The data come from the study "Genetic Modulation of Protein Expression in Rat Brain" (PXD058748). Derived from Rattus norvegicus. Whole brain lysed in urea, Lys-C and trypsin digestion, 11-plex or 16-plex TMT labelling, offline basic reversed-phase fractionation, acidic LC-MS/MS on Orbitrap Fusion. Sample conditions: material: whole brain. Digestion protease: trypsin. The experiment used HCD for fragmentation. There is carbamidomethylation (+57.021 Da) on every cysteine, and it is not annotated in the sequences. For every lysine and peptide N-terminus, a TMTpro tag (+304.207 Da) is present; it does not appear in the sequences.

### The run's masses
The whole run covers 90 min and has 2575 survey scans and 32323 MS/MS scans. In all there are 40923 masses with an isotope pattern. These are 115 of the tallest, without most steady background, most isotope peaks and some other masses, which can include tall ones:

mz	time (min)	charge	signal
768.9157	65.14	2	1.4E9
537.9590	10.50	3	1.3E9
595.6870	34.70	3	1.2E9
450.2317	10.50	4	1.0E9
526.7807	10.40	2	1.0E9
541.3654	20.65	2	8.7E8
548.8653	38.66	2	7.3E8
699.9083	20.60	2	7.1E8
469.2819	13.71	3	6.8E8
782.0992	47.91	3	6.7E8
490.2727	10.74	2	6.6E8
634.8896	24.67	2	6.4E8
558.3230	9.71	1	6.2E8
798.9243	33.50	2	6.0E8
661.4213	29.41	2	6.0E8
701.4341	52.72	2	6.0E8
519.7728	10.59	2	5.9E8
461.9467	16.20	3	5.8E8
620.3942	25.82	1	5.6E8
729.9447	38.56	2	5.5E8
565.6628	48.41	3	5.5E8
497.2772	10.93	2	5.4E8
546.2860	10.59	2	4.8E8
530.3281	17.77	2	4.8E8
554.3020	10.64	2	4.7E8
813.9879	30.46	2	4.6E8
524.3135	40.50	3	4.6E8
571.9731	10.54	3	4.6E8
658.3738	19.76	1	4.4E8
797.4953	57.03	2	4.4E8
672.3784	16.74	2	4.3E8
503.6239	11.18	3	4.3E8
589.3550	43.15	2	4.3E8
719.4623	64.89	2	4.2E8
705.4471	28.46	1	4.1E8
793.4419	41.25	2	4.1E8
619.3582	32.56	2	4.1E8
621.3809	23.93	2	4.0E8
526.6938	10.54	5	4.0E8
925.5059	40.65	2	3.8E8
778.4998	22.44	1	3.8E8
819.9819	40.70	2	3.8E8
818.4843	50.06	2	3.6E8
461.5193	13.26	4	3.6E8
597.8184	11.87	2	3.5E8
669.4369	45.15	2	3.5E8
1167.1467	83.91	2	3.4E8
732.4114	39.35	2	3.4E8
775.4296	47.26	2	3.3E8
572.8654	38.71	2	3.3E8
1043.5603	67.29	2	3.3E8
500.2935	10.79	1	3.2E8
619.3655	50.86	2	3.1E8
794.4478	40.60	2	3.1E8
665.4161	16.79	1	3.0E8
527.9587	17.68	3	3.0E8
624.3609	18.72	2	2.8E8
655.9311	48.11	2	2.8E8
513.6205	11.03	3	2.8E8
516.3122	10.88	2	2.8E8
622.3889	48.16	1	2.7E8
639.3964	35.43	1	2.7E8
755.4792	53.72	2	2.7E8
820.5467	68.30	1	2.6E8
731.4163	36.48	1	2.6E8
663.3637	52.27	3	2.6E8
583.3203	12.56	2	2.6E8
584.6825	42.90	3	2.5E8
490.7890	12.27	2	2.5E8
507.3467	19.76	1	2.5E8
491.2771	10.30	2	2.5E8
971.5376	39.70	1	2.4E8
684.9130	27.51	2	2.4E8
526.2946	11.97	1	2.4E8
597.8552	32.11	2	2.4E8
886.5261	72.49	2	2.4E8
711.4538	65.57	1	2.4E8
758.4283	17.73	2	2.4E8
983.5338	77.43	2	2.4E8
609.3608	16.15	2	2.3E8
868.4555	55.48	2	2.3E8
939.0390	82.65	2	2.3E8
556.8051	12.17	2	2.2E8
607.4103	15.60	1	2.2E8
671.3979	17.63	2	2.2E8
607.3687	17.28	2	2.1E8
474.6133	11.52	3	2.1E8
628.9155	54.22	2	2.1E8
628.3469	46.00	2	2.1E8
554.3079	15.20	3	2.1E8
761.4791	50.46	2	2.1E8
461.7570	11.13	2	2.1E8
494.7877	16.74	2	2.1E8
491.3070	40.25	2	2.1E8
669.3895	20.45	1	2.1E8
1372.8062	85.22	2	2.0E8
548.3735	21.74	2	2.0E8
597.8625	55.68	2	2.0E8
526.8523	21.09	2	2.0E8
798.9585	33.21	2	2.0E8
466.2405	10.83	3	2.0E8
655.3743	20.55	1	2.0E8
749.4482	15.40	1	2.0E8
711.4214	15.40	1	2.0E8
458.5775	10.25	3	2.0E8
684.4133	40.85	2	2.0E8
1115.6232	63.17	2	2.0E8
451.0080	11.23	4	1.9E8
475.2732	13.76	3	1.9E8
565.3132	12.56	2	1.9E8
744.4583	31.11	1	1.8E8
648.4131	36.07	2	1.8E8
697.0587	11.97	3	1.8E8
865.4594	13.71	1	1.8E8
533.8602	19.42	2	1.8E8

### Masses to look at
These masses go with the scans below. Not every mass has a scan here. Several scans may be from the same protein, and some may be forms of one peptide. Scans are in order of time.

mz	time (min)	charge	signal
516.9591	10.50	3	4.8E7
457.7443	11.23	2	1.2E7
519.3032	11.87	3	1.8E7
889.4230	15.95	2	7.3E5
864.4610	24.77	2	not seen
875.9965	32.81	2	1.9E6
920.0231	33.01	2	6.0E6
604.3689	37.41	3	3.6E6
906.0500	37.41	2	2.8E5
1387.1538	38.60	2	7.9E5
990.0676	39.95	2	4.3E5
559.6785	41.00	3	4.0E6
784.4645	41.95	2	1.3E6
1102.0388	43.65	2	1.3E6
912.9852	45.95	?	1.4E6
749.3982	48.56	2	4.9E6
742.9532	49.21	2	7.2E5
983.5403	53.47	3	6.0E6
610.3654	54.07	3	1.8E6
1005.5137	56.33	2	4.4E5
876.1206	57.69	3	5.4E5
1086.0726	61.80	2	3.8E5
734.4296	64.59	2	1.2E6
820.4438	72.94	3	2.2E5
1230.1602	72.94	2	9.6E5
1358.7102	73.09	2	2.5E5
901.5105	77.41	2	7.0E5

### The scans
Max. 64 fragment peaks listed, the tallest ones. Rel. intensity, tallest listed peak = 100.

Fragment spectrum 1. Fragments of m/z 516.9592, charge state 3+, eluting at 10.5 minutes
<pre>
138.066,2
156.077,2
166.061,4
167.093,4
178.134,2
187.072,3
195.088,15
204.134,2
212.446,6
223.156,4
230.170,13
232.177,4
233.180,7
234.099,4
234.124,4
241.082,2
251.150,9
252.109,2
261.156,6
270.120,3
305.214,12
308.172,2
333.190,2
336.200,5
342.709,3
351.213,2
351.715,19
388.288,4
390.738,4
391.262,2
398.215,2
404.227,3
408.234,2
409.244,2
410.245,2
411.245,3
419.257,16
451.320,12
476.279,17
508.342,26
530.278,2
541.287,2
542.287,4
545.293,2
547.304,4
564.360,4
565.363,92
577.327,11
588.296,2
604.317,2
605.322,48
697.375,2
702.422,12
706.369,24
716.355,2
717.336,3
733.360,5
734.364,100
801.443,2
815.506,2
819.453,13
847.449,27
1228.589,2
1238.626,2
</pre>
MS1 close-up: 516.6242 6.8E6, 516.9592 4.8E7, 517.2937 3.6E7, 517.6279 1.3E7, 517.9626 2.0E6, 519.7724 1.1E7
Candidate sequences:
1. NGEELHGGK | confident, 99%
Labelled peaks: 167.09 is int(HG-CO), 187.07 is int(GE), 195.09 is int(HG), 223.16 is int(LH-CO), 251.15 is int(LH), 252.11 is int(HGG), 305.21 is tag ion, 308.17 is int(LHG), 351.72 is y4²⁺, 391.26 is a1, 419.26 is b1, 451.32 is y1, 476.28 is b2, 508.34 is y2, 565.36 is y3, 577.33 is a3, 588.30 is b3-NH3, 605.32 is b3, 702.42 is y4, 706.37 is a4, 716.36 is b4-H2O, 717.34 is b4-NH3, 734.36 is b4, 815.51 is y5, 819.45 is a5, 847.45 is b5

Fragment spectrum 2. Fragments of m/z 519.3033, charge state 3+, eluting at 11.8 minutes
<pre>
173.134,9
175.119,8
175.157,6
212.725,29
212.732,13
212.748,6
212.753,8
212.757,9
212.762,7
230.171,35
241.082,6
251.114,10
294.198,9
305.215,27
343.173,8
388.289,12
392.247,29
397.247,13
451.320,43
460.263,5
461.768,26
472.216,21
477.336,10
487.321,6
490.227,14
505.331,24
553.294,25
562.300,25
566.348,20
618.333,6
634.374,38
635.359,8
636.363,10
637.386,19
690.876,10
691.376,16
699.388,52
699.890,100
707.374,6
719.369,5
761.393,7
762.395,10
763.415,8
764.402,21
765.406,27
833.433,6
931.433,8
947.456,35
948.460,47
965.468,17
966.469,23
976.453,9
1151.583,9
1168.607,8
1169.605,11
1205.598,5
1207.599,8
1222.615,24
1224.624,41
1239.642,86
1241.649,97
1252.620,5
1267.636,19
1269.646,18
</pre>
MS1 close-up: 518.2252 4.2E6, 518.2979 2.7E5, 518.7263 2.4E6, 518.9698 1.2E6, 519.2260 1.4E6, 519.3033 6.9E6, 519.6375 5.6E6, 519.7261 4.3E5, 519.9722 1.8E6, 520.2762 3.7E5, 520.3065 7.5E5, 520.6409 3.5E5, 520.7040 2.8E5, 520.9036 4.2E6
Candidate sequences:
1. SIEERADK | confident, 99%
Labelled peaks: 305.22 is tag ion, 343.17 is int(RAD), 392.25 is b1, 397.25 is y4²⁺, 451.32 is y1, 460.26 is b5²⁺, 461.77 is y5²⁺, 472.22 is int(ERAD), 477.34 is a2, 487.32 is b2-H2O, 505.33 is b2, 553.29 is b7²⁺, 566.35 is y2, 634.37 is b3, 637.39 is y3, 763.42 is b4

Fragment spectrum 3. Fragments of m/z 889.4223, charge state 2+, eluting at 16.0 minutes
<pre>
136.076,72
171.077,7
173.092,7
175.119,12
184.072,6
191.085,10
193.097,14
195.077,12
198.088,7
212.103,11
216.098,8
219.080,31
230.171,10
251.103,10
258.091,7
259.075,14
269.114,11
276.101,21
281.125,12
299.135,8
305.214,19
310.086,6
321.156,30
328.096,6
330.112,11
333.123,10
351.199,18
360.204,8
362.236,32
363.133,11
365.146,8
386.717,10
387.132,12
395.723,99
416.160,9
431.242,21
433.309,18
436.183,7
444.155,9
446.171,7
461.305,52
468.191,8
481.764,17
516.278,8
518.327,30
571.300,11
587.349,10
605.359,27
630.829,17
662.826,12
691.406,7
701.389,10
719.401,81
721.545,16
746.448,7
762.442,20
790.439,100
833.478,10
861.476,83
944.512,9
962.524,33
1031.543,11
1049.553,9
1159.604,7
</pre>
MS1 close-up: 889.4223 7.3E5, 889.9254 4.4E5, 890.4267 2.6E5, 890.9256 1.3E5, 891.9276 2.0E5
Candidate sequences:
1. GVGSNAATSQM[Oxidation]AGGYS | confident, 99%
Labelled peaks: 136.08 is Imm-Y, 173.09 is int(AT), 191.09 is int(M[Oxidation]A-CO), 198.09 is int(SQ-H2O), 216.10 is int(SQ), 219.08 is int(M[Oxidation]A), 251.10 is y2-H2O, 269.11 is y2, 276.10 is int(QM[Oxidation]), 305.21 is tag ion, 333.12 is int(M[Oxidation]AGG), 362.24 is b1, 363.13 is int(SQM[Oxidation]), 365.15 is y4-H2O, 433.31 is a2, 436.18 is y5-H2O, 461.31 is b2, 518.33 is b3, 587.35 is b4-H2O, 605.36 is b4, 691.41 is a5, 701.39 is b5-H2O, 719.40 is b5, 762.44 is a6, 790.44 is b6, 833.48 is a7, 861.48 is b7, 944.51 is b8-H2O, 962.52 is b8, 1031.54 is b9-H2O, 1049.55 is b9, 1159.60 is b10-H2O

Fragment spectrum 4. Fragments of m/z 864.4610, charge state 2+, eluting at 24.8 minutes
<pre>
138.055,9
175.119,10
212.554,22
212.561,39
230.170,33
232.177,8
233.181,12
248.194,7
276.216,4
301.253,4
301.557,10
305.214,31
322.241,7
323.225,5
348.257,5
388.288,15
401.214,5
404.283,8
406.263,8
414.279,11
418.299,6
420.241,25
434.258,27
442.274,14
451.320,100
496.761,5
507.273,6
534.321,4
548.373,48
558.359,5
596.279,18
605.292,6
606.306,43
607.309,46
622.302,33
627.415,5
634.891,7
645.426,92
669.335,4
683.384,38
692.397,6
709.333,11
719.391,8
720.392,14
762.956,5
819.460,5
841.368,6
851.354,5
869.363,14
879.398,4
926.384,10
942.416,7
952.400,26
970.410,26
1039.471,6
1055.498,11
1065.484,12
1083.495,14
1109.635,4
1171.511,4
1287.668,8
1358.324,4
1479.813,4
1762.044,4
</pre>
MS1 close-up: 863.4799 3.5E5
Candidate sequences:
1. DSDSCTIPPK | confident, 99%
Labelled peaks: 305.21 is tag ion, 420.24 is b1, 451.32 is y1, 507.27 is b2, 548.37 is y2, 622.30 is b3, 627.42 is y3-H2O, 645.43 is y3, 709.33 is b4, 841.37 is a5, 851.35 is b5-H2O, 869.36 is b5, 942.42 is a6, 952.40 is b6-H2O, 970.41 is b6, 1055.50 is a7, 1065.48 is b7-H2O, 1083.50 is b7

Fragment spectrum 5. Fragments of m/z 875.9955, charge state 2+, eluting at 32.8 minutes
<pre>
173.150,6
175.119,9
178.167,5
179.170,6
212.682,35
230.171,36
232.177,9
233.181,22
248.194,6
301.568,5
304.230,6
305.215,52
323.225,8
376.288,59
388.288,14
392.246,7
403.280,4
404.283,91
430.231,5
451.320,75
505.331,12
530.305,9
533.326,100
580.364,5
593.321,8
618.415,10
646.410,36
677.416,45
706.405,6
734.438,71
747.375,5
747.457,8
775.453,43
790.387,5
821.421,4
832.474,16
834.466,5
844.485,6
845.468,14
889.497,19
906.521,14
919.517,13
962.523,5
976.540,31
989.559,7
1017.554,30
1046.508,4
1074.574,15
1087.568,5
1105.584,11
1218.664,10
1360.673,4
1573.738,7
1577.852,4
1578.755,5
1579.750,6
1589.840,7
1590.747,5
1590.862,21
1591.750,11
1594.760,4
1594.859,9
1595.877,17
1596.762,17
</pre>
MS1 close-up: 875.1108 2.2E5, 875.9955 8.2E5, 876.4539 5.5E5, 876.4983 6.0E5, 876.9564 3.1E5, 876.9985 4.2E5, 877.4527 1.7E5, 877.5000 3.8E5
Candidate sequences:
1. VELEGGQGPEK | confident, 99%
Labelled peaks: 305.22 is tag ion, 376.29 is a1, 404.28 is b1, 451.32 is y1, 505.33 is a2, 533.33 is b2, 580.36 is y2, 618.42 is a3, 646.41 is b3, 677.42 is y3, 734.44 is y4, 747.46 is a4, 775.45 is b4, 832.47 is b5, 844.49 is y5-H2O, 845.47 is y5-NH3, 889.50 is b6, 919.52 is y6, 976.54 is y7, 989.56 is a7, 1017.55 is b7, 1074.57 is b8, 1087.57 is y8-H2O, 1105.58 is y8, 1218.66 is y9

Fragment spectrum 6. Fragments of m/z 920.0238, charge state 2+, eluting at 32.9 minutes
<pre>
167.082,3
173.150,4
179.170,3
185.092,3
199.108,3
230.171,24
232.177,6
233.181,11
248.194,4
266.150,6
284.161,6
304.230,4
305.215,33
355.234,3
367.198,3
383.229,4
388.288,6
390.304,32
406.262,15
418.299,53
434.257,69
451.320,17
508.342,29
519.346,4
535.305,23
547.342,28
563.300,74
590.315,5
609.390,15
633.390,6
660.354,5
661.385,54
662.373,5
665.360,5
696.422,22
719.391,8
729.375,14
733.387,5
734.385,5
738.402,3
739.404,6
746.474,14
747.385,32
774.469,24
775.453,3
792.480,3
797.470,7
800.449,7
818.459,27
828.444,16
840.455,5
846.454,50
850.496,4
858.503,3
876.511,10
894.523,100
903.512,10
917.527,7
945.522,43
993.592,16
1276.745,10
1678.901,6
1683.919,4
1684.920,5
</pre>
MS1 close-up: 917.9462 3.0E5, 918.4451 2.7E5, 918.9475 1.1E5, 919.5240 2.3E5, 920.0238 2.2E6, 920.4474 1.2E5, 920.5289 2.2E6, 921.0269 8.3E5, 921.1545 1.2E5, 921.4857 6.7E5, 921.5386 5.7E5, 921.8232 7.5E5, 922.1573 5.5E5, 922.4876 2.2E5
Candidate sequences:
1. EEPSVVPTSTGK | confident, 99%
Labelled peaks: 167.08 is int(PS-H2O), 185.09 is int(PS), 199.11 is int(PT), 266.15 is int(PSV-H2O), 284.16 is int(PSV), 305.22 is tag ion, 383.23 is int(PSVV), 406.26 is a1, 434.26 is b1, 451.32 is y1, 508.34 is y2, 535.31 is a2, 563.30 is b2, 609.39 is y3, 660.35 is b3, 696.42 is y4, 719.39 is a4, 729.38 is b4-H2O, 747.39 is b4, 797.47 is y5, 818.46 is a5, 828.44 is b5-H2O, 846.45 is b5, 876.51 is y6-H2O, 894.52 is y6, 917.53 is a6, 945.52 is b6, 993.59 is y7, 1276.75 is y10

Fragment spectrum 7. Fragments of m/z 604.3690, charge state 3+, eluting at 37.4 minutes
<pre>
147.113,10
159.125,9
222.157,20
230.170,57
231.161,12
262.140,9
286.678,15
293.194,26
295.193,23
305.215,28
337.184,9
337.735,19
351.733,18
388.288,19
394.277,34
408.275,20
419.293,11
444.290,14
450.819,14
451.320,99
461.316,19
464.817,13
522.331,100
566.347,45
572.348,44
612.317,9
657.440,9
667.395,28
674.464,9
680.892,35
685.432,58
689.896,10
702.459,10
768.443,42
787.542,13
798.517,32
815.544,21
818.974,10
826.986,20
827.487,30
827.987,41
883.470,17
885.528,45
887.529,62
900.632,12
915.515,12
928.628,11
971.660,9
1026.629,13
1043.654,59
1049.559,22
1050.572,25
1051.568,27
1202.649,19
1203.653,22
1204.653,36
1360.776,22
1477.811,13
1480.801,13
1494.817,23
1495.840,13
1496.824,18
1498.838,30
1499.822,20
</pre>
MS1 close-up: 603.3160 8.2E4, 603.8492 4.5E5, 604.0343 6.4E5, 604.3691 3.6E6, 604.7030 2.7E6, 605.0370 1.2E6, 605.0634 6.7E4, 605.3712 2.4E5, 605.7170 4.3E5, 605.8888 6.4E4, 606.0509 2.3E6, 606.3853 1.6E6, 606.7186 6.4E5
Candidate sequences:
1. RQLLLDTTDK | confident, 99%
Labelled peaks: 231.16 is b1²⁺, 286.68 is b2-NH3²⁺, 295.19 is b2²⁺, 305.22 is tag ion, 351.73 is b3²⁺, 408.28 is b4²⁺, 451.32 is y1, 461.32 is b1, 464.82 is b5²⁺, 522.33 is b6²⁺, 566.35 is y2, 572.35 is b2-NH3, 667.40 is y3, 674.46 is a3, 680.89 is b9²⁺, 685.43 is b3-NH3, 702.46 is b3, 768.44 is y4, 798.52 is b4-NH3, 815.54 is b4, 883.47 is y5, 900.63 is a5, 928.63 is b5, 1026.63 is b6-NH3, 1043.65 is b6, 1360.78 is b9

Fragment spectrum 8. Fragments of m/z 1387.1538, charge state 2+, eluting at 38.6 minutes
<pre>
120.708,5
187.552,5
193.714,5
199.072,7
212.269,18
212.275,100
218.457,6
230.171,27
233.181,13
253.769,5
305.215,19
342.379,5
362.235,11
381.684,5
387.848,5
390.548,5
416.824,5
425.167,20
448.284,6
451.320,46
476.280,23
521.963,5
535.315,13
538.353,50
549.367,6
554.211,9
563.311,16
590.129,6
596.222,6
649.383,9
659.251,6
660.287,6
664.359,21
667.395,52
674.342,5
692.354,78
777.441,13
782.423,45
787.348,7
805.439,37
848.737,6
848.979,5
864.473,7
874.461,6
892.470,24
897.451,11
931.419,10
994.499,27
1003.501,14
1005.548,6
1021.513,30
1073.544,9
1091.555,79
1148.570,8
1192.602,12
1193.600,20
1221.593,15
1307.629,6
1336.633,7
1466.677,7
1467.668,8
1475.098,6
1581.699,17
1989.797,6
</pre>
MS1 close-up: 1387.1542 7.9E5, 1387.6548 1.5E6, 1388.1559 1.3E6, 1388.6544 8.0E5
Candidate sequences:
1. GNSELSEAENMDTPPDDESK | confident, 99%
Labelled peaks: 305.22 is tag ion, 362.24 is b1, 425.17 is int(PPDD), 448.28 is a2, 451.32 is y1, 476.28 is b2, 535.32 is a3, 538.35 is y2, 554.21 is int(PPDDE), 563.31 is b3, 649.38 is y3-H2O, 664.36 is a4, 667.40 is y3, 674.34 is b4-H2O, 692.35 is b4, 777.44 is a5, 782.42 is y4, 805.44 is b5, 864.47 is a6, 874.46 is b6-H2O, 892.47 is b6, 897.45 is y5, 994.50 is y6, 1003.50 is b7-H2O, 1021.51 is b7, 1073.54 is y7-H2O, 1091.56 is y7, 1192.60 is y8, 1193.60 is a9, 1221.59 is b9, 1307.63 is y9, 1466.68 is b11, 1467.67 is b11 iso1, 1581.70 is b12

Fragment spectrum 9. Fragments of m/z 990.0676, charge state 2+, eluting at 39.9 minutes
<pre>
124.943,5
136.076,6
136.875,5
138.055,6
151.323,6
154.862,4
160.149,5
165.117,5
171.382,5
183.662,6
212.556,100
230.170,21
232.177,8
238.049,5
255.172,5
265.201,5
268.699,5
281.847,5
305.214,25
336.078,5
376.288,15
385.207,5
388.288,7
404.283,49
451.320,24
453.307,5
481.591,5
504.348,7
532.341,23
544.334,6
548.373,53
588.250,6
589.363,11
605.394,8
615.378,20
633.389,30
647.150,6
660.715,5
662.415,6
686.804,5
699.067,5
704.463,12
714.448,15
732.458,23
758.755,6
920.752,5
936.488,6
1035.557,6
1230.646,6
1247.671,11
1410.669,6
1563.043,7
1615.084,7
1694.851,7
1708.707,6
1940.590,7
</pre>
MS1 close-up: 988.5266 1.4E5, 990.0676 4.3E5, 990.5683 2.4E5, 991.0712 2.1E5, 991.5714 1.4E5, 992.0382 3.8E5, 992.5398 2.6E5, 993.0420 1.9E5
Candidate sequences:
1. VQTVPLTCNNPK | confident, 99%
Labelled peaks: 305.21 is tag ion, 376.29 is a1, 404.28 is b1, 451.32 is y1, 504.35 is a2, 532.34 is b2, 548.37 is y2, 605.39 is a3, 615.38 is b3-H2O, 633.39 is b3, 662.42 is y3, 704.46 is a4, 714.45 is b4-H2O, 732.46 is b4, 936.49 is y5, 1230.65 is y8-NH3, 1247.67 is y8

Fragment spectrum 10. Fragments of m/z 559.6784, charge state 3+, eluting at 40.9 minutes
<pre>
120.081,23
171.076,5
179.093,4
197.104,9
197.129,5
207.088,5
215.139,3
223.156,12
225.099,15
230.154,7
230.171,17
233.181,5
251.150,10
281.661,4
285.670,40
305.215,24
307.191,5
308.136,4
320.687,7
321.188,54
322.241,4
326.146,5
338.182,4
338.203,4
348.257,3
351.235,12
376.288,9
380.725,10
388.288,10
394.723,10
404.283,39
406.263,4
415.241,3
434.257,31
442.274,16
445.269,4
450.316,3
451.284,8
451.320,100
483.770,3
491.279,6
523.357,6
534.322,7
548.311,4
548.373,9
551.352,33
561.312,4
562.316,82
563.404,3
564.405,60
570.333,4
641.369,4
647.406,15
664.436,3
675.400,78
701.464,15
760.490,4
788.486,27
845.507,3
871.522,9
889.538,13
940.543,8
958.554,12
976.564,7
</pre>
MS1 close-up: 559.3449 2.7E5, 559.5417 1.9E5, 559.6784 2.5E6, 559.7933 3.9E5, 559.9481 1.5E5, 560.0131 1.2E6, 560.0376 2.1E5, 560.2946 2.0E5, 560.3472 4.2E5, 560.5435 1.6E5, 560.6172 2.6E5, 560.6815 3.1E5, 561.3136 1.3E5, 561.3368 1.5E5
Candidate sequences:
1. EQLLTSHLK | confident, 99%
Labelled peaks: 197.10 is int(SH-CO), 197.13 is int(LT-H2O), 207.09 is int(SH-H2O), 215.14 is int(LT), 223.16 is int(HL-CO), 225.10 is int(SH), 251.15 is int(HL), 305.22 is tag ion, 308.14 is int(TSH-H2O), 326.15 is int(TSH), 338.18 is int(SHL), 351.24 is y3²⁺, 406.26 is a1, 434.26 is b1, 451.32 is y1, 534.32 is a2, 548.31 is b7-H2O²⁺, 562.32 is b2, 564.41 is y2, 647.41 is a3, 675.40 is b3, 701.46 is y3, 760.49 is a4, 788.49 is b4, 871.52 is b5-H2O, 889.54 is b5, 958.55 is b6-H2O, 976.56 is b6

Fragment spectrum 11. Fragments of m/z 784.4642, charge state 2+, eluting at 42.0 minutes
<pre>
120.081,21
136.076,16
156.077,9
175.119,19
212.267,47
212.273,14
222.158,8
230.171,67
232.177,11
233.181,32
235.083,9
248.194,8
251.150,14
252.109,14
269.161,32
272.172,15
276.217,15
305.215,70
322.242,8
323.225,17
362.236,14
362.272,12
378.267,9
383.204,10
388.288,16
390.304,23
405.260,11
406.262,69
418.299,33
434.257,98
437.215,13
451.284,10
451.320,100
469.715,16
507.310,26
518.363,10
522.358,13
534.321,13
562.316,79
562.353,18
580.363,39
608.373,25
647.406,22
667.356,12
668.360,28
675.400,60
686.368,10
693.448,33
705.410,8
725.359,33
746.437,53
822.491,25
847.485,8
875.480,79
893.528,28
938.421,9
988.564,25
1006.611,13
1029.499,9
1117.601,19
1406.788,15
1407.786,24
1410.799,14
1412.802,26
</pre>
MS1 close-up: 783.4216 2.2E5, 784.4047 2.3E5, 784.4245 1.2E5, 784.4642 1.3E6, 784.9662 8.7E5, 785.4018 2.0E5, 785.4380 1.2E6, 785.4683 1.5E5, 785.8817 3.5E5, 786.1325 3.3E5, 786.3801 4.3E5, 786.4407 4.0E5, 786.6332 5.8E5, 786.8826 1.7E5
Candidate sequences:
1. EQLAELEK | confident, 99%
Labelled peaks: 305.22 is tag ion, 406.26 is a1, 434.26 is b1, 451.32 is y1, 534.32 is a2, 562.32 is b2, 562.35 is y2-H2O, 580.36 is y2, 647.41 is a3, 675.40 is b3, 693.45 is y3, 746.44 is b4, 822.49 is y4, 847.49 is a5, 875.48 is b5, 893.53 is y5, 988.56 is b6, 1006.61 is y6, 1117.60 is b7

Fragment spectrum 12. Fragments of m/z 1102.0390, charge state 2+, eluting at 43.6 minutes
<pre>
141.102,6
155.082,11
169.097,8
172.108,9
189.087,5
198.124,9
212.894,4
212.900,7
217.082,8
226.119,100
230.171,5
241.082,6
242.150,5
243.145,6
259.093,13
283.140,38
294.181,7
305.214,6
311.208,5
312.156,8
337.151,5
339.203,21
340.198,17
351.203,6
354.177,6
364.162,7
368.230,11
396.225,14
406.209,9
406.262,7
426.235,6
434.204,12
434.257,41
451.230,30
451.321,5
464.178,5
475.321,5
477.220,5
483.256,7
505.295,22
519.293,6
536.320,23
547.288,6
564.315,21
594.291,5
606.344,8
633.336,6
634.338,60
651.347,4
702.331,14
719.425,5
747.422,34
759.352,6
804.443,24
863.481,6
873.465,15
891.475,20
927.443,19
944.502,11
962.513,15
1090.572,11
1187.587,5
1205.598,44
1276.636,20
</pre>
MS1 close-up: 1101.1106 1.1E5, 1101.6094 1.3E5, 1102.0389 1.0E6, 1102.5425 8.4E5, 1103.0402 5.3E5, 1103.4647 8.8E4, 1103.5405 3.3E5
Candidate sequences:
1. EAELGSAQDAPAGPQLSEE | confident, 99%
Labelled peaks: 141.10 is int(AP-CO), 155.08 is int(GP), 169.10 is int(AP), 189.09 is int(SE-CO), 198.12 is int(PQ-CO), 217.08 is int(SE), 226.12 is int(PQ), 242.15 is int(QL), 259.09 is y2-H2O, 283.14 is int(GPQ), 305.21 is tag ion, 339.20 is int(PQL), 354.18 is int(AGPQ), 396.23 is int(GPQL), 406.26 is a1, 426.24 is int(PQLS), 434.26 is b1, 451.23 is int(PAGPQ), 477.22 is y4, 505.30 is b2, 564.32 is int(PAGPQL), 606.34 is a3, 634.34 is b3, 702.33 is y6, 719.43 is a4, 747.42 is b4, 759.35 is y7, 804.44 is b5, 863.48 is a6, 873.47 is b6-H2O, 891.48 is b6, 927.44 is y9, 944.50 is b7-H2O, 962.51 is b7, 1090.57 is b8, 1187.59 is b9-H2O, 1205.60 is b9, 1276.64 is b10

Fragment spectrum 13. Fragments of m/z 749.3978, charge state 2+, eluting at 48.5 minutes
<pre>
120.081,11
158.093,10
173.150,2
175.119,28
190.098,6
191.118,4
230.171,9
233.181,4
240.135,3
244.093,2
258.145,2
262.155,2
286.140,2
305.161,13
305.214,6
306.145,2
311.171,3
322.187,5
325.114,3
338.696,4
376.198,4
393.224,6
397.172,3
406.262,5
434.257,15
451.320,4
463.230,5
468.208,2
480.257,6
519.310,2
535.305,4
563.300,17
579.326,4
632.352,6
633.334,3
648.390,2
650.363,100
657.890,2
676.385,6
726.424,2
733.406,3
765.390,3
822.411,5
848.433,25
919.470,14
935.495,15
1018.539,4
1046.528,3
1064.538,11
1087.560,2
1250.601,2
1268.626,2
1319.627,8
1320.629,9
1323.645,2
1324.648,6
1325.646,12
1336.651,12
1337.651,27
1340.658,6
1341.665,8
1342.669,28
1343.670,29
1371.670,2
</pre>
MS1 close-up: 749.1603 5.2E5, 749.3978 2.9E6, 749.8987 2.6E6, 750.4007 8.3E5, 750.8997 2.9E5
Candidate sequences:
1. EELGDAVSAFR | confident, 99%
Labelled peaks: 120.08 is Imm-F, 158.09 is y1-NH3, 175.12 is y1, 240.14 is int(AVS-H2O), 244.09 is int(GDA), 258.15 is int(AVS), 286.14 is int(LGD), 305.16 is y2-NH3, 305.21 is tag ion, 306.15 is int(SAF), 322.19 is y2, 376.20 is y3-NH3, 393.22 is y3, 406.26 is a1, 434.26 is b1, 463.23 is y4-NH3, 480.26 is y4, 535.31 is a2, 563.30 is b2, 579.33 is y5, 632.35 is y6-H2O, 633.33 is y6-NH3, 648.39 is a3, 650.36 is y6, 676.39 is b3, 733.41 is b4, 765.39 is y7, 822.41 is y8, 848.43 is b5, 919.47 is b6, 935.50 is y9, 1018.54 is b7, 1046.53 is y10-H2O, 1064.54 is y10, 1087.56 is b8-H2O

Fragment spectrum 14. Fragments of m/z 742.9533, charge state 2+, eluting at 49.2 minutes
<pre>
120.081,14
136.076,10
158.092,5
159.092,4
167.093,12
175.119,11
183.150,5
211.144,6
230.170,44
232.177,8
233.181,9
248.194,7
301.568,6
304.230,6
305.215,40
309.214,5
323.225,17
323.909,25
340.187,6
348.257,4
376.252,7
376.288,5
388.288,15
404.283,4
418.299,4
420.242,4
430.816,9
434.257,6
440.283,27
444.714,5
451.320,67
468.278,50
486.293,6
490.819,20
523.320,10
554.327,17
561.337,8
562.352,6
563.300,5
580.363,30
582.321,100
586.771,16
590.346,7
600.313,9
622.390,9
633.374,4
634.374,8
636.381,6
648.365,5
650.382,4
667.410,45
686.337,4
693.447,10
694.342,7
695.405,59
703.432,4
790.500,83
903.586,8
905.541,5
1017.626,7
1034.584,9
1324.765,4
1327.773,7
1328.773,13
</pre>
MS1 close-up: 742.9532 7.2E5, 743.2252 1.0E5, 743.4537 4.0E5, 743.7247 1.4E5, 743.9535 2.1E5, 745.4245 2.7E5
Candidate sequences:
1. YNLPLEK | confident, 98%
Labelled peaks: 136.08 is Imm-Y, 183.15 is int(LP-CO), 211.14 is int(LP), 305.22 is tag ion, 340.19 is int(PLE), 440.28 is a1, 451.32 is y1, 468.28 is b1, 554.33 is a2, 562.35 is y2-H2O, 580.36 is y2, 582.32 is b2, 667.41 is a3, 693.45 is y3, 695.41 is b3, 790.50 is y4, 903.59 is y5, 905.54 is b5, 1017.63 is y6, 1034.58 is b6

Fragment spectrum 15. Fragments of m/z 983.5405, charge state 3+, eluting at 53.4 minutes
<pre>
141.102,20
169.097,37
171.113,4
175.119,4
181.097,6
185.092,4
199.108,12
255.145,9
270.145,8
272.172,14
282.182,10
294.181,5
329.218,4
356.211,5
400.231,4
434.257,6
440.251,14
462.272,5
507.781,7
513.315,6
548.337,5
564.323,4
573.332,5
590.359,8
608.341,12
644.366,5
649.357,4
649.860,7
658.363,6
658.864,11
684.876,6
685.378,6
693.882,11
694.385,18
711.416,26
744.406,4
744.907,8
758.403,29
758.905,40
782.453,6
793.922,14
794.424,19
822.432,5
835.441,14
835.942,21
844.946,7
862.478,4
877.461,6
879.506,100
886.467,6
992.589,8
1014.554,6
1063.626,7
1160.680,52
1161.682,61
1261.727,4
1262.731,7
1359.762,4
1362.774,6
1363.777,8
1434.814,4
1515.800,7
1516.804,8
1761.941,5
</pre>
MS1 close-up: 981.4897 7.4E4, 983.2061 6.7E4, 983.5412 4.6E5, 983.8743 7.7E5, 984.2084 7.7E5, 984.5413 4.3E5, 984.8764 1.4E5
Candidate sequences:
1. ERPPTELSTAEATTPALPAPTLQPR | confident, 99%
Labelled peaks: 141.10 is int(PA-CO), 169.10 is int(PA), 171.11 is int(PT-CO), 175.12 is y1, 181.10 is int(PT-H2O), 199.11 is int(PT), 255.15 is y2-NH3, 270.15 is int(TPA), 272.17 is y2, 282.18 is int(PAL), 356.21 is y6²⁺, 400.23 is y3, 434.26 is b1, 440.25 is int(PTLQ), 507.78 is b6²⁺, 513.32 is y4, 564.32 is b7²⁺, 573.33 is b2-NH3, 590.36 is b2, 608.34 is int(PAPTLQ), 649.36 is b9-H2O²⁺, 658.36 is b9²⁺, 684.88 is b10-H2O²⁺, 685.38 is b10-H2O²⁺ iso1, 693.88 is b10²⁺, 694.39 is y6-NH3, 711.42 is y6, 758.40 is b11²⁺, 758.91 is b11²⁺ iso1, 782.45 is y7, 793.92 is b12²⁺, 794.42 is b12²⁺ iso1, 835.44 is b13-H2O²⁺, 835.94 is b13-H2O²⁺ iso1, 862.48 is y8-NH3, 879.51 is y8, 992.59 is y9, 1014.55 is b6, 1063.63 is y10, 1160.68 is y11, 1161.68 is y11 iso1, 1261.73 is y12, 1362.77 is y13, 1363.78 is y13 iso1, 1515.80 is b11, 1516.80 is b11 iso1

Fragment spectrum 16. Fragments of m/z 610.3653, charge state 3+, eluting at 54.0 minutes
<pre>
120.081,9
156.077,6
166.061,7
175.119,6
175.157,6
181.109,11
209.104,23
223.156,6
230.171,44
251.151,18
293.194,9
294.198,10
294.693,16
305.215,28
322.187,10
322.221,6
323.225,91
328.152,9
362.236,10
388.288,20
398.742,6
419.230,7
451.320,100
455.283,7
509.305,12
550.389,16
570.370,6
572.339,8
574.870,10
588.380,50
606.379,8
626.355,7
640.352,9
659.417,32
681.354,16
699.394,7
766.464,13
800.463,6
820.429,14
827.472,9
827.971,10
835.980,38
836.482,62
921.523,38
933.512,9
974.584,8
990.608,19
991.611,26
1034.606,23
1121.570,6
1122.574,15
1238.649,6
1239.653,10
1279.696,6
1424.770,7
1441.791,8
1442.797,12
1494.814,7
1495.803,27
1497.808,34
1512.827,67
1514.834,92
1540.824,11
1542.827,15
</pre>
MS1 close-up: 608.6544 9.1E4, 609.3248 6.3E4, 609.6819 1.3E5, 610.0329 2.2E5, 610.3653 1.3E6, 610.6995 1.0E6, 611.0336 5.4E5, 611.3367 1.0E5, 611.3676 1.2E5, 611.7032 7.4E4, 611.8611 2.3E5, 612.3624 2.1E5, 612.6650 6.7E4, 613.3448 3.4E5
Candidate sequences:
1. GFGDRLLSEVK | confident, 99%
Labelled peaks: 120.08 is Imm-F, 305.22 is tag ion, 362.24 is b1, 419.23 is b5²⁺, 451.32 is y1, 509.31 is b2, 550.39 is y2, 574.87 is y7²⁺, 640.35 is b9²⁺, 681.35 is b4, 766.46 is y4, 820.43 is b5-NH3, 933.51 is b6-NH3, 1279.70 is b9

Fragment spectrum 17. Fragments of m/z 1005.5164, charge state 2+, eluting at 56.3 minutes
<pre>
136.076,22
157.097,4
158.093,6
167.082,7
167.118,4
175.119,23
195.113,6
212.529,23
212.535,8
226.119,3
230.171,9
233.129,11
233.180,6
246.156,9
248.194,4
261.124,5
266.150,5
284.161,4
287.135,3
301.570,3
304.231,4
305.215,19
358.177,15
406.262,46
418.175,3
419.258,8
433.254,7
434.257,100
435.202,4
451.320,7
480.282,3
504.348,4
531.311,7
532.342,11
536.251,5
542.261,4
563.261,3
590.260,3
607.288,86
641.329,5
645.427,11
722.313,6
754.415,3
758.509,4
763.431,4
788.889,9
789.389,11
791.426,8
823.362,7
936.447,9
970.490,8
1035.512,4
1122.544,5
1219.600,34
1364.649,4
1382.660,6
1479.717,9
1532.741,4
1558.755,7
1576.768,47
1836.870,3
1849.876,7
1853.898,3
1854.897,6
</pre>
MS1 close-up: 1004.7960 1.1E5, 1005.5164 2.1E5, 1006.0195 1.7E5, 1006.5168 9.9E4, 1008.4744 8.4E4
Candidate sequences:
1. EPPYPSVLTDATMER | confident, 99%
Labelled peaks: 136.08 is Imm-Y, 158.09 is y1-NH3, 167.12 is int(PP-CO), 175.12 is y1, 195.11 is int(PP), 233.13 is int(PY-CO), 261.12 is int(PY), 266.15 is int(PSV-H2O), 284.16 is int(PSV), 287.14 is y2-NH3, 305.22 is tag ion, 358.18 is int(PPY), 406.26 is a1, 418.18 is y3-NH3, 434.26 is b1, 435.20 is y3, 531.31 is b2, 536.25 is y4, 542.26 is int(PPYPS), 590.26 is y5-NH3, 607.29 is y5, 641.33 is int(PPYPSV), 722.31 is y6, 763.43 is a4, 788.89 is y14²⁺, 789.39 is y14²⁺ iso1, 791.43 is b4, 823.36 is y7, 936.45 is y8, 1035.51 is y9, 1122.54 is y10, 1219.60 is y11, 1364.65 is y12-H2O, 1382.66 is y12, 1479.72 is y13, 1558.76 is y14-H2O, 1576.77 is y14

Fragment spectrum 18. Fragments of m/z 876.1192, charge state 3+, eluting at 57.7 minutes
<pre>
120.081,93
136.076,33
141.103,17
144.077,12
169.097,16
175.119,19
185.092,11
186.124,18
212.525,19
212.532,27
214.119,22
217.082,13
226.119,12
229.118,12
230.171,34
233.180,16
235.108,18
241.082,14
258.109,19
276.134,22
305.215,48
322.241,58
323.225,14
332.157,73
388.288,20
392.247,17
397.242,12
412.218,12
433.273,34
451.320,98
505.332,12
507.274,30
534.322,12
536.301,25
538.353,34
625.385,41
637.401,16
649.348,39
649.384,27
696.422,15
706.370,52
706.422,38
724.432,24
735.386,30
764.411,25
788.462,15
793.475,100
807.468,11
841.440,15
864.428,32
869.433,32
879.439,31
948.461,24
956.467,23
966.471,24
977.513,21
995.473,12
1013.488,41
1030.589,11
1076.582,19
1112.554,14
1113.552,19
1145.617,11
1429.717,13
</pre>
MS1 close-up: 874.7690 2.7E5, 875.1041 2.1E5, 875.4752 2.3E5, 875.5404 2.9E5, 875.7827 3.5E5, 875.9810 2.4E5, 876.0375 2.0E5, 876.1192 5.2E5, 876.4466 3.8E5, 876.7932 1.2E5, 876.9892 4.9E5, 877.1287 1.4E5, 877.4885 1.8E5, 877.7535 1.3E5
Candidate sequences:
1. QTDGYSGVNVTDLTM[Oxidation]SWK | confident, 98%
Labelled peaks: 136.08 is Imm-Y, 305.22 is tag ion, 433.27 is b1, 451.32 is y1, 534.32 is b2, 637.40 is y2, 649.35 is b3, 706.37 is b4, 706.42 is y3-H2O, 724.43 is y3, 807.47 is y4-CH4SO, 841.44 is a5, 869.43 is b5, 956.47 is b6, 995.47 is b7-H2O, 1013.49 is b7, 1112.55 is b8, 1113.55 is b8 iso1

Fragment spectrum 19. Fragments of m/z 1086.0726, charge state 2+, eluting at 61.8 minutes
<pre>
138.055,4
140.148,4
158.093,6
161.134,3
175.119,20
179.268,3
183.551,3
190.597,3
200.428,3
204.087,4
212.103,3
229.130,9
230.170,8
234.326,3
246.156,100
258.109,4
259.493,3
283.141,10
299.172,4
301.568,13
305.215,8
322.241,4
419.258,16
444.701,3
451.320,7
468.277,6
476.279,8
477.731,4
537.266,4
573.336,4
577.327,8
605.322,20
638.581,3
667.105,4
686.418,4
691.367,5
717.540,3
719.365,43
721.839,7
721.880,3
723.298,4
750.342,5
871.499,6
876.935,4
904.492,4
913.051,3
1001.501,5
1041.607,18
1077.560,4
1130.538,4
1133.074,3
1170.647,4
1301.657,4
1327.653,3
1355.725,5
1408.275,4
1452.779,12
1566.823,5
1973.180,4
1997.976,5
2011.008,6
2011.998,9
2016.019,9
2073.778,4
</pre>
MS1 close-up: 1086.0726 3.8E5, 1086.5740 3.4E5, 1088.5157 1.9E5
Candidate sequences:
1. NGENPGQEGLANLVLDAR | confident, 99%
Labelled peaks: 158.09 is y1-NH3, 175.12 is y1, 212.10 is int(NP), 229.13 is y2-NH3, 246.16 is y2, 258.11 is int(QE), 283.14 is int(PGQ), 299.17 is int(LAN), 305.22 is tag ion, 419.26 is b1, 476.28 is b2, 573.34 is y5, 577.33 is a3, 605.32 is b3, 686.42 is y6, 691.37 is a4, 719.37 is b4, 871.50 is y8, 1001.50 is b7, 1041.61 is y10, 1077.56 is prec-NH3²⁺, 1130.54 is b8, 1170.65 is y11, 1355.73 is y13, 1452.78 is y14, 1566.82 is y15

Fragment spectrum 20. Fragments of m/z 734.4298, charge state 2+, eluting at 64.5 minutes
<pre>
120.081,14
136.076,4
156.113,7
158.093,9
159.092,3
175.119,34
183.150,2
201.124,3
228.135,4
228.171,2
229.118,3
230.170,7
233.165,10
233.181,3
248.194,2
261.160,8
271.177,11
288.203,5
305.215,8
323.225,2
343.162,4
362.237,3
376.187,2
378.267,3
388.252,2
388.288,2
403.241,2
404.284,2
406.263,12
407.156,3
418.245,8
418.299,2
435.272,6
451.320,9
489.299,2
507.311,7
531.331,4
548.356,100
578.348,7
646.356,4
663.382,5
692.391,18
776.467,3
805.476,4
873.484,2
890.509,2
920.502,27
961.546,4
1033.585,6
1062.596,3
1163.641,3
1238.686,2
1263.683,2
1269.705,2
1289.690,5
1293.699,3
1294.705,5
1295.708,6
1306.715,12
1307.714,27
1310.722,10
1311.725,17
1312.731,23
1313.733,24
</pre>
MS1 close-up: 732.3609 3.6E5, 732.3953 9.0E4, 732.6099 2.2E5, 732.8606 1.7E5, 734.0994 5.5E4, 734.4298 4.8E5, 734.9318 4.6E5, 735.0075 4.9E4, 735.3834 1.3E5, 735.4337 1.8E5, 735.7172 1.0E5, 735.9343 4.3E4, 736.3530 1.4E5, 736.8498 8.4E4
Candidate sequences:
1. TTANLDLFLR | confident, 99%
Labelled peaks: 120.08 is Imm-F, 158.09 is y1-NH3, 175.12 is y1, 201.12 is int(LD-CO), 228.14 is int(NL), 229.12 is int(LD), 233.17 is int(LF-CO), 261.16 is int(LF), 271.18 is y2-NH3, 288.20 is y2, 305.22 is tag ion, 343.16 is int(NLD), 376.19 is int(DLF), 378.27 is a1, 406.26 is b1, 418.25 is y3-NH3, 435.27 is y3, 489.30 is b2-H2O, 507.31 is b2, 531.33 is y4-NH3, 548.36 is y4, 578.35 is b3, 646.36 is y5-NH3, 663.38 is y5, 692.39 is b4, 776.47 is y6, 805.48 is b5, 873.48 is y7-NH3, 890.51 is y7, 920.50 is b6, 961.55 is y8, 1033.59 is b7, 1062.60 is y9

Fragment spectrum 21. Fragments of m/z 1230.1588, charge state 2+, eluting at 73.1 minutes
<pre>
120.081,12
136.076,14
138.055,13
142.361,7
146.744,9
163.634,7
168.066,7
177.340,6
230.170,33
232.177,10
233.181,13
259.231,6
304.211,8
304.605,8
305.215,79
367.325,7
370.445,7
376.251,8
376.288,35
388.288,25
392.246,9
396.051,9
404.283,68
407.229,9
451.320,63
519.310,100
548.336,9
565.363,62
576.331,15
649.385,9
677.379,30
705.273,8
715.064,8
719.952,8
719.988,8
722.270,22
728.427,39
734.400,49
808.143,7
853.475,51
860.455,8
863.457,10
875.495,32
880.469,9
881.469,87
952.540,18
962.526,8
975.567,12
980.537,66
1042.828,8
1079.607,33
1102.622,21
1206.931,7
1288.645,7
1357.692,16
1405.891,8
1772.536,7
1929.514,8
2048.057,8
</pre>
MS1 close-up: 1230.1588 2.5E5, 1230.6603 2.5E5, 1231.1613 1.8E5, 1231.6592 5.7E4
Candidate sequences:
1. VDGTGFVVYDGAVFYNK | confident, 99%
Labelled peaks: 120.08 is Imm-F, 136.08 is Imm-Y, 305.22 is tag ion, 376.29 is a1, 404.28 is b1, 451.32 is y1, 519.31 is b2, 548.34 is a3, 565.36 is y2, 576.33 is b3, 649.39 is a4, 677.38 is b4, 728.43 is y3, 734.40 is b5, 853.48 is a6, 863.46 is y12²⁺, 875.50 is y4, 881.47 is b6, 952.54 is a7, 962.53 is b7-H2O, 980.54 is b7, 1079.61 is b8, 1102.62 is y7, 1357.69 is b10

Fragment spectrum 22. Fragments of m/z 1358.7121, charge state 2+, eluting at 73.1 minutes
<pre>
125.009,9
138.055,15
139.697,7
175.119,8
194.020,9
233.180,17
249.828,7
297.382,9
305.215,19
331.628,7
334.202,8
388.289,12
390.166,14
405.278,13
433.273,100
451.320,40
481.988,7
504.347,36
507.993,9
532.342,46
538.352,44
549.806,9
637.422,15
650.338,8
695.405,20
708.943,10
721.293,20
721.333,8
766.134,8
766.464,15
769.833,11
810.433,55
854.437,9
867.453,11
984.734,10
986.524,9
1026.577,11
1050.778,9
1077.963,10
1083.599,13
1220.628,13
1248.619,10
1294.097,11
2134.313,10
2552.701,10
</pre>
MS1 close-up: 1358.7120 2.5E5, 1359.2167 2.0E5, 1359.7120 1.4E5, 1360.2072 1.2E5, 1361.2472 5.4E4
Candidate sequences:
1. QVYDGFSFIGNTGPYEVSK | confident, 99%
Labelled peaks: 305.22 is tag ion, 390.17 is int(PYE), 405.28 is a1, 433.27 is b1, 451.32 is y1, 504.35 is a2, 532.34 is b2, 538.35 is y2, 637.42 is y3, 695.41 is b3, 766.46 is y4, 810.43 is b4, 867.45 is b5, 1026.58 is y6, 1083.60 is y7, 1220.63 is a8, 1248.62 is b8

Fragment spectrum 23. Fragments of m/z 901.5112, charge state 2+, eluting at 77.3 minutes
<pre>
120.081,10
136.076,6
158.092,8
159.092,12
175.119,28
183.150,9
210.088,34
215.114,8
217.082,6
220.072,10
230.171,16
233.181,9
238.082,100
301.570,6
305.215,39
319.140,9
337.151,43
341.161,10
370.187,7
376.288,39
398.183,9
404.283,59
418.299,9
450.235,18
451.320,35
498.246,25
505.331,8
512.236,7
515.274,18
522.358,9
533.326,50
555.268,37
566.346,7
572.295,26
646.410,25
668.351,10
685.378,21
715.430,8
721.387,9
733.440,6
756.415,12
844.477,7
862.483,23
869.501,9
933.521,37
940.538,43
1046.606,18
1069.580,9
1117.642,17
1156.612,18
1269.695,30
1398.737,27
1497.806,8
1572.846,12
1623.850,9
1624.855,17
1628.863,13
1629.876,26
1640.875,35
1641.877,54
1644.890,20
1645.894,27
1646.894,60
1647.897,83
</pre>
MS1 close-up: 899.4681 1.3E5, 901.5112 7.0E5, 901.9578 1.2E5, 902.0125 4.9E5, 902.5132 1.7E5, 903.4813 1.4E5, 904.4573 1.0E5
Candidate sequences:
1. VELSEALALGPGWR | confident, 99%
Labelled peaks: 158.09 is y1-NH3, 159.09 is Imm-W, 175.12 is y1, 217.08 is int(SE), 305.22 is tag ion, 341.16 is int(PGW), 376.29 is a1, 398.18 is int(GPGW), 404.28 is b1, 498.25 is y4-NH3, 505.33 is a2, 515.27 is y4, 533.33 is b2, 555.27 is y5-NH3, 572.30 is y5, 646.41 is b3, 668.35 is y6-NH3, 685.38 is y6, 715.43 is b4-H2O, 733.44 is b4, 756.42 is y7, 844.48 is b5-H2O, 862.48 is b5, 869.50 is y8, 933.52 is b6, 940.54 is y9, 1046.61 is b7, 1069.58 is y10, 1117.64 is b8, 1156.61 is y11, 1269.70 is y12, 1398.74 is y13

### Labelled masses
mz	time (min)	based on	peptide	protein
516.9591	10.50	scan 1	NGEELHGGK	Vps35
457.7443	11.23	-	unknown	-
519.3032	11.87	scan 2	SIEERADK	Myo5a
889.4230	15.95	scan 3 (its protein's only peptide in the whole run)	GVGSNAATSQM[Oxidation]AGGYS	Pllp (rests on one peptide)
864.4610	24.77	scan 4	DSDSCTIPPK	Myo5a
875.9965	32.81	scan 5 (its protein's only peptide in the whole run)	VELEGGQGPEK	Itga7 (rests on one peptide)
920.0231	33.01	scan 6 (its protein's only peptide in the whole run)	EEPSVVPTSTGK	Ndufaf2 (rests on one peptide)
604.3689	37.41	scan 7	RQLLLDTTDK	Sptbn2
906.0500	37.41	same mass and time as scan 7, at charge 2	RQLLLDTTDK	Sptbn2
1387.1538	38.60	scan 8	GNSELSEAENMDTPPDDESK	Ilf3
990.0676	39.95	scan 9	VQTVPLTCNNPK	A1i3 (or a close relative)
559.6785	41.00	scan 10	EQLLTSHLK	Ro60
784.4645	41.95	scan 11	EQLAELEK	Rapgef4
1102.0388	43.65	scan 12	EAELGSAQDAPAGPQLSEE	Ankmy2
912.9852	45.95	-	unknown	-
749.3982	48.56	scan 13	EELGDAVSAFR	Nudt16
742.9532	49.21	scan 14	YNLPLEK	a variant or close relative of A1i3
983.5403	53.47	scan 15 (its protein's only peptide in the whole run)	ERPPTELSTAEATTPALPAPTLQPR	Chrm4 (rests on one peptide)
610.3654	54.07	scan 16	GFGDRLLSEVK	Actr1b
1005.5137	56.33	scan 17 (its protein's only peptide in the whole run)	EPPYPSVLTDATMER	Plekhm2 (rests on one peptide)
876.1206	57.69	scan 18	QTDGYSGVNVTDLTM[Oxidation]SWK	Mical3
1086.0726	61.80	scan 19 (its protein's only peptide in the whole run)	NGENPGQEGLANLVLDAR	Kndc1 (rests on one peptide)
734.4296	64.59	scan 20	TTANLDLFLR	Rapgef4
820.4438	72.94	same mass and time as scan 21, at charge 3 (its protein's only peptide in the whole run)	VDGTGFVVYDGAVFYNK	Adgrl1 (rests on one peptide)
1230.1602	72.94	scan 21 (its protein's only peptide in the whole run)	VDGTGFVVYDGAVFYNK	Adgrl1 (rests on one peptide)
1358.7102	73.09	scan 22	QVYDGFSFIGNTGPYEVSK	Tsnax
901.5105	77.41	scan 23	VELSEALALGPGWR	Nudt16

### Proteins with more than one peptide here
- Scans 2 and 4: 2 peptides of Unconventional myosin-Va (Myo5a, Q9QYF3). These scans cover residues 344-353 and 1008-1015 of its 1828 residues.
- Scans 9 and 14: 2 peptides of Alpha-1-inhibitor 3 (A1i3, P14046) or of its close relatives.
- Scans 11 and 20: 2 peptides of Rap guanine nucleotide exchange factor 4 (Rapgef4, Q9Z1C7). These scans cover residues 46-53 and 234-243 of its 436 residues.
- Scans 13 and 23: 2 peptides of U8 snoRNA-decapping enzyme (Nudt16, G3V7P6). These scans cover residues 30-43 and 102-112 of its 218 residues.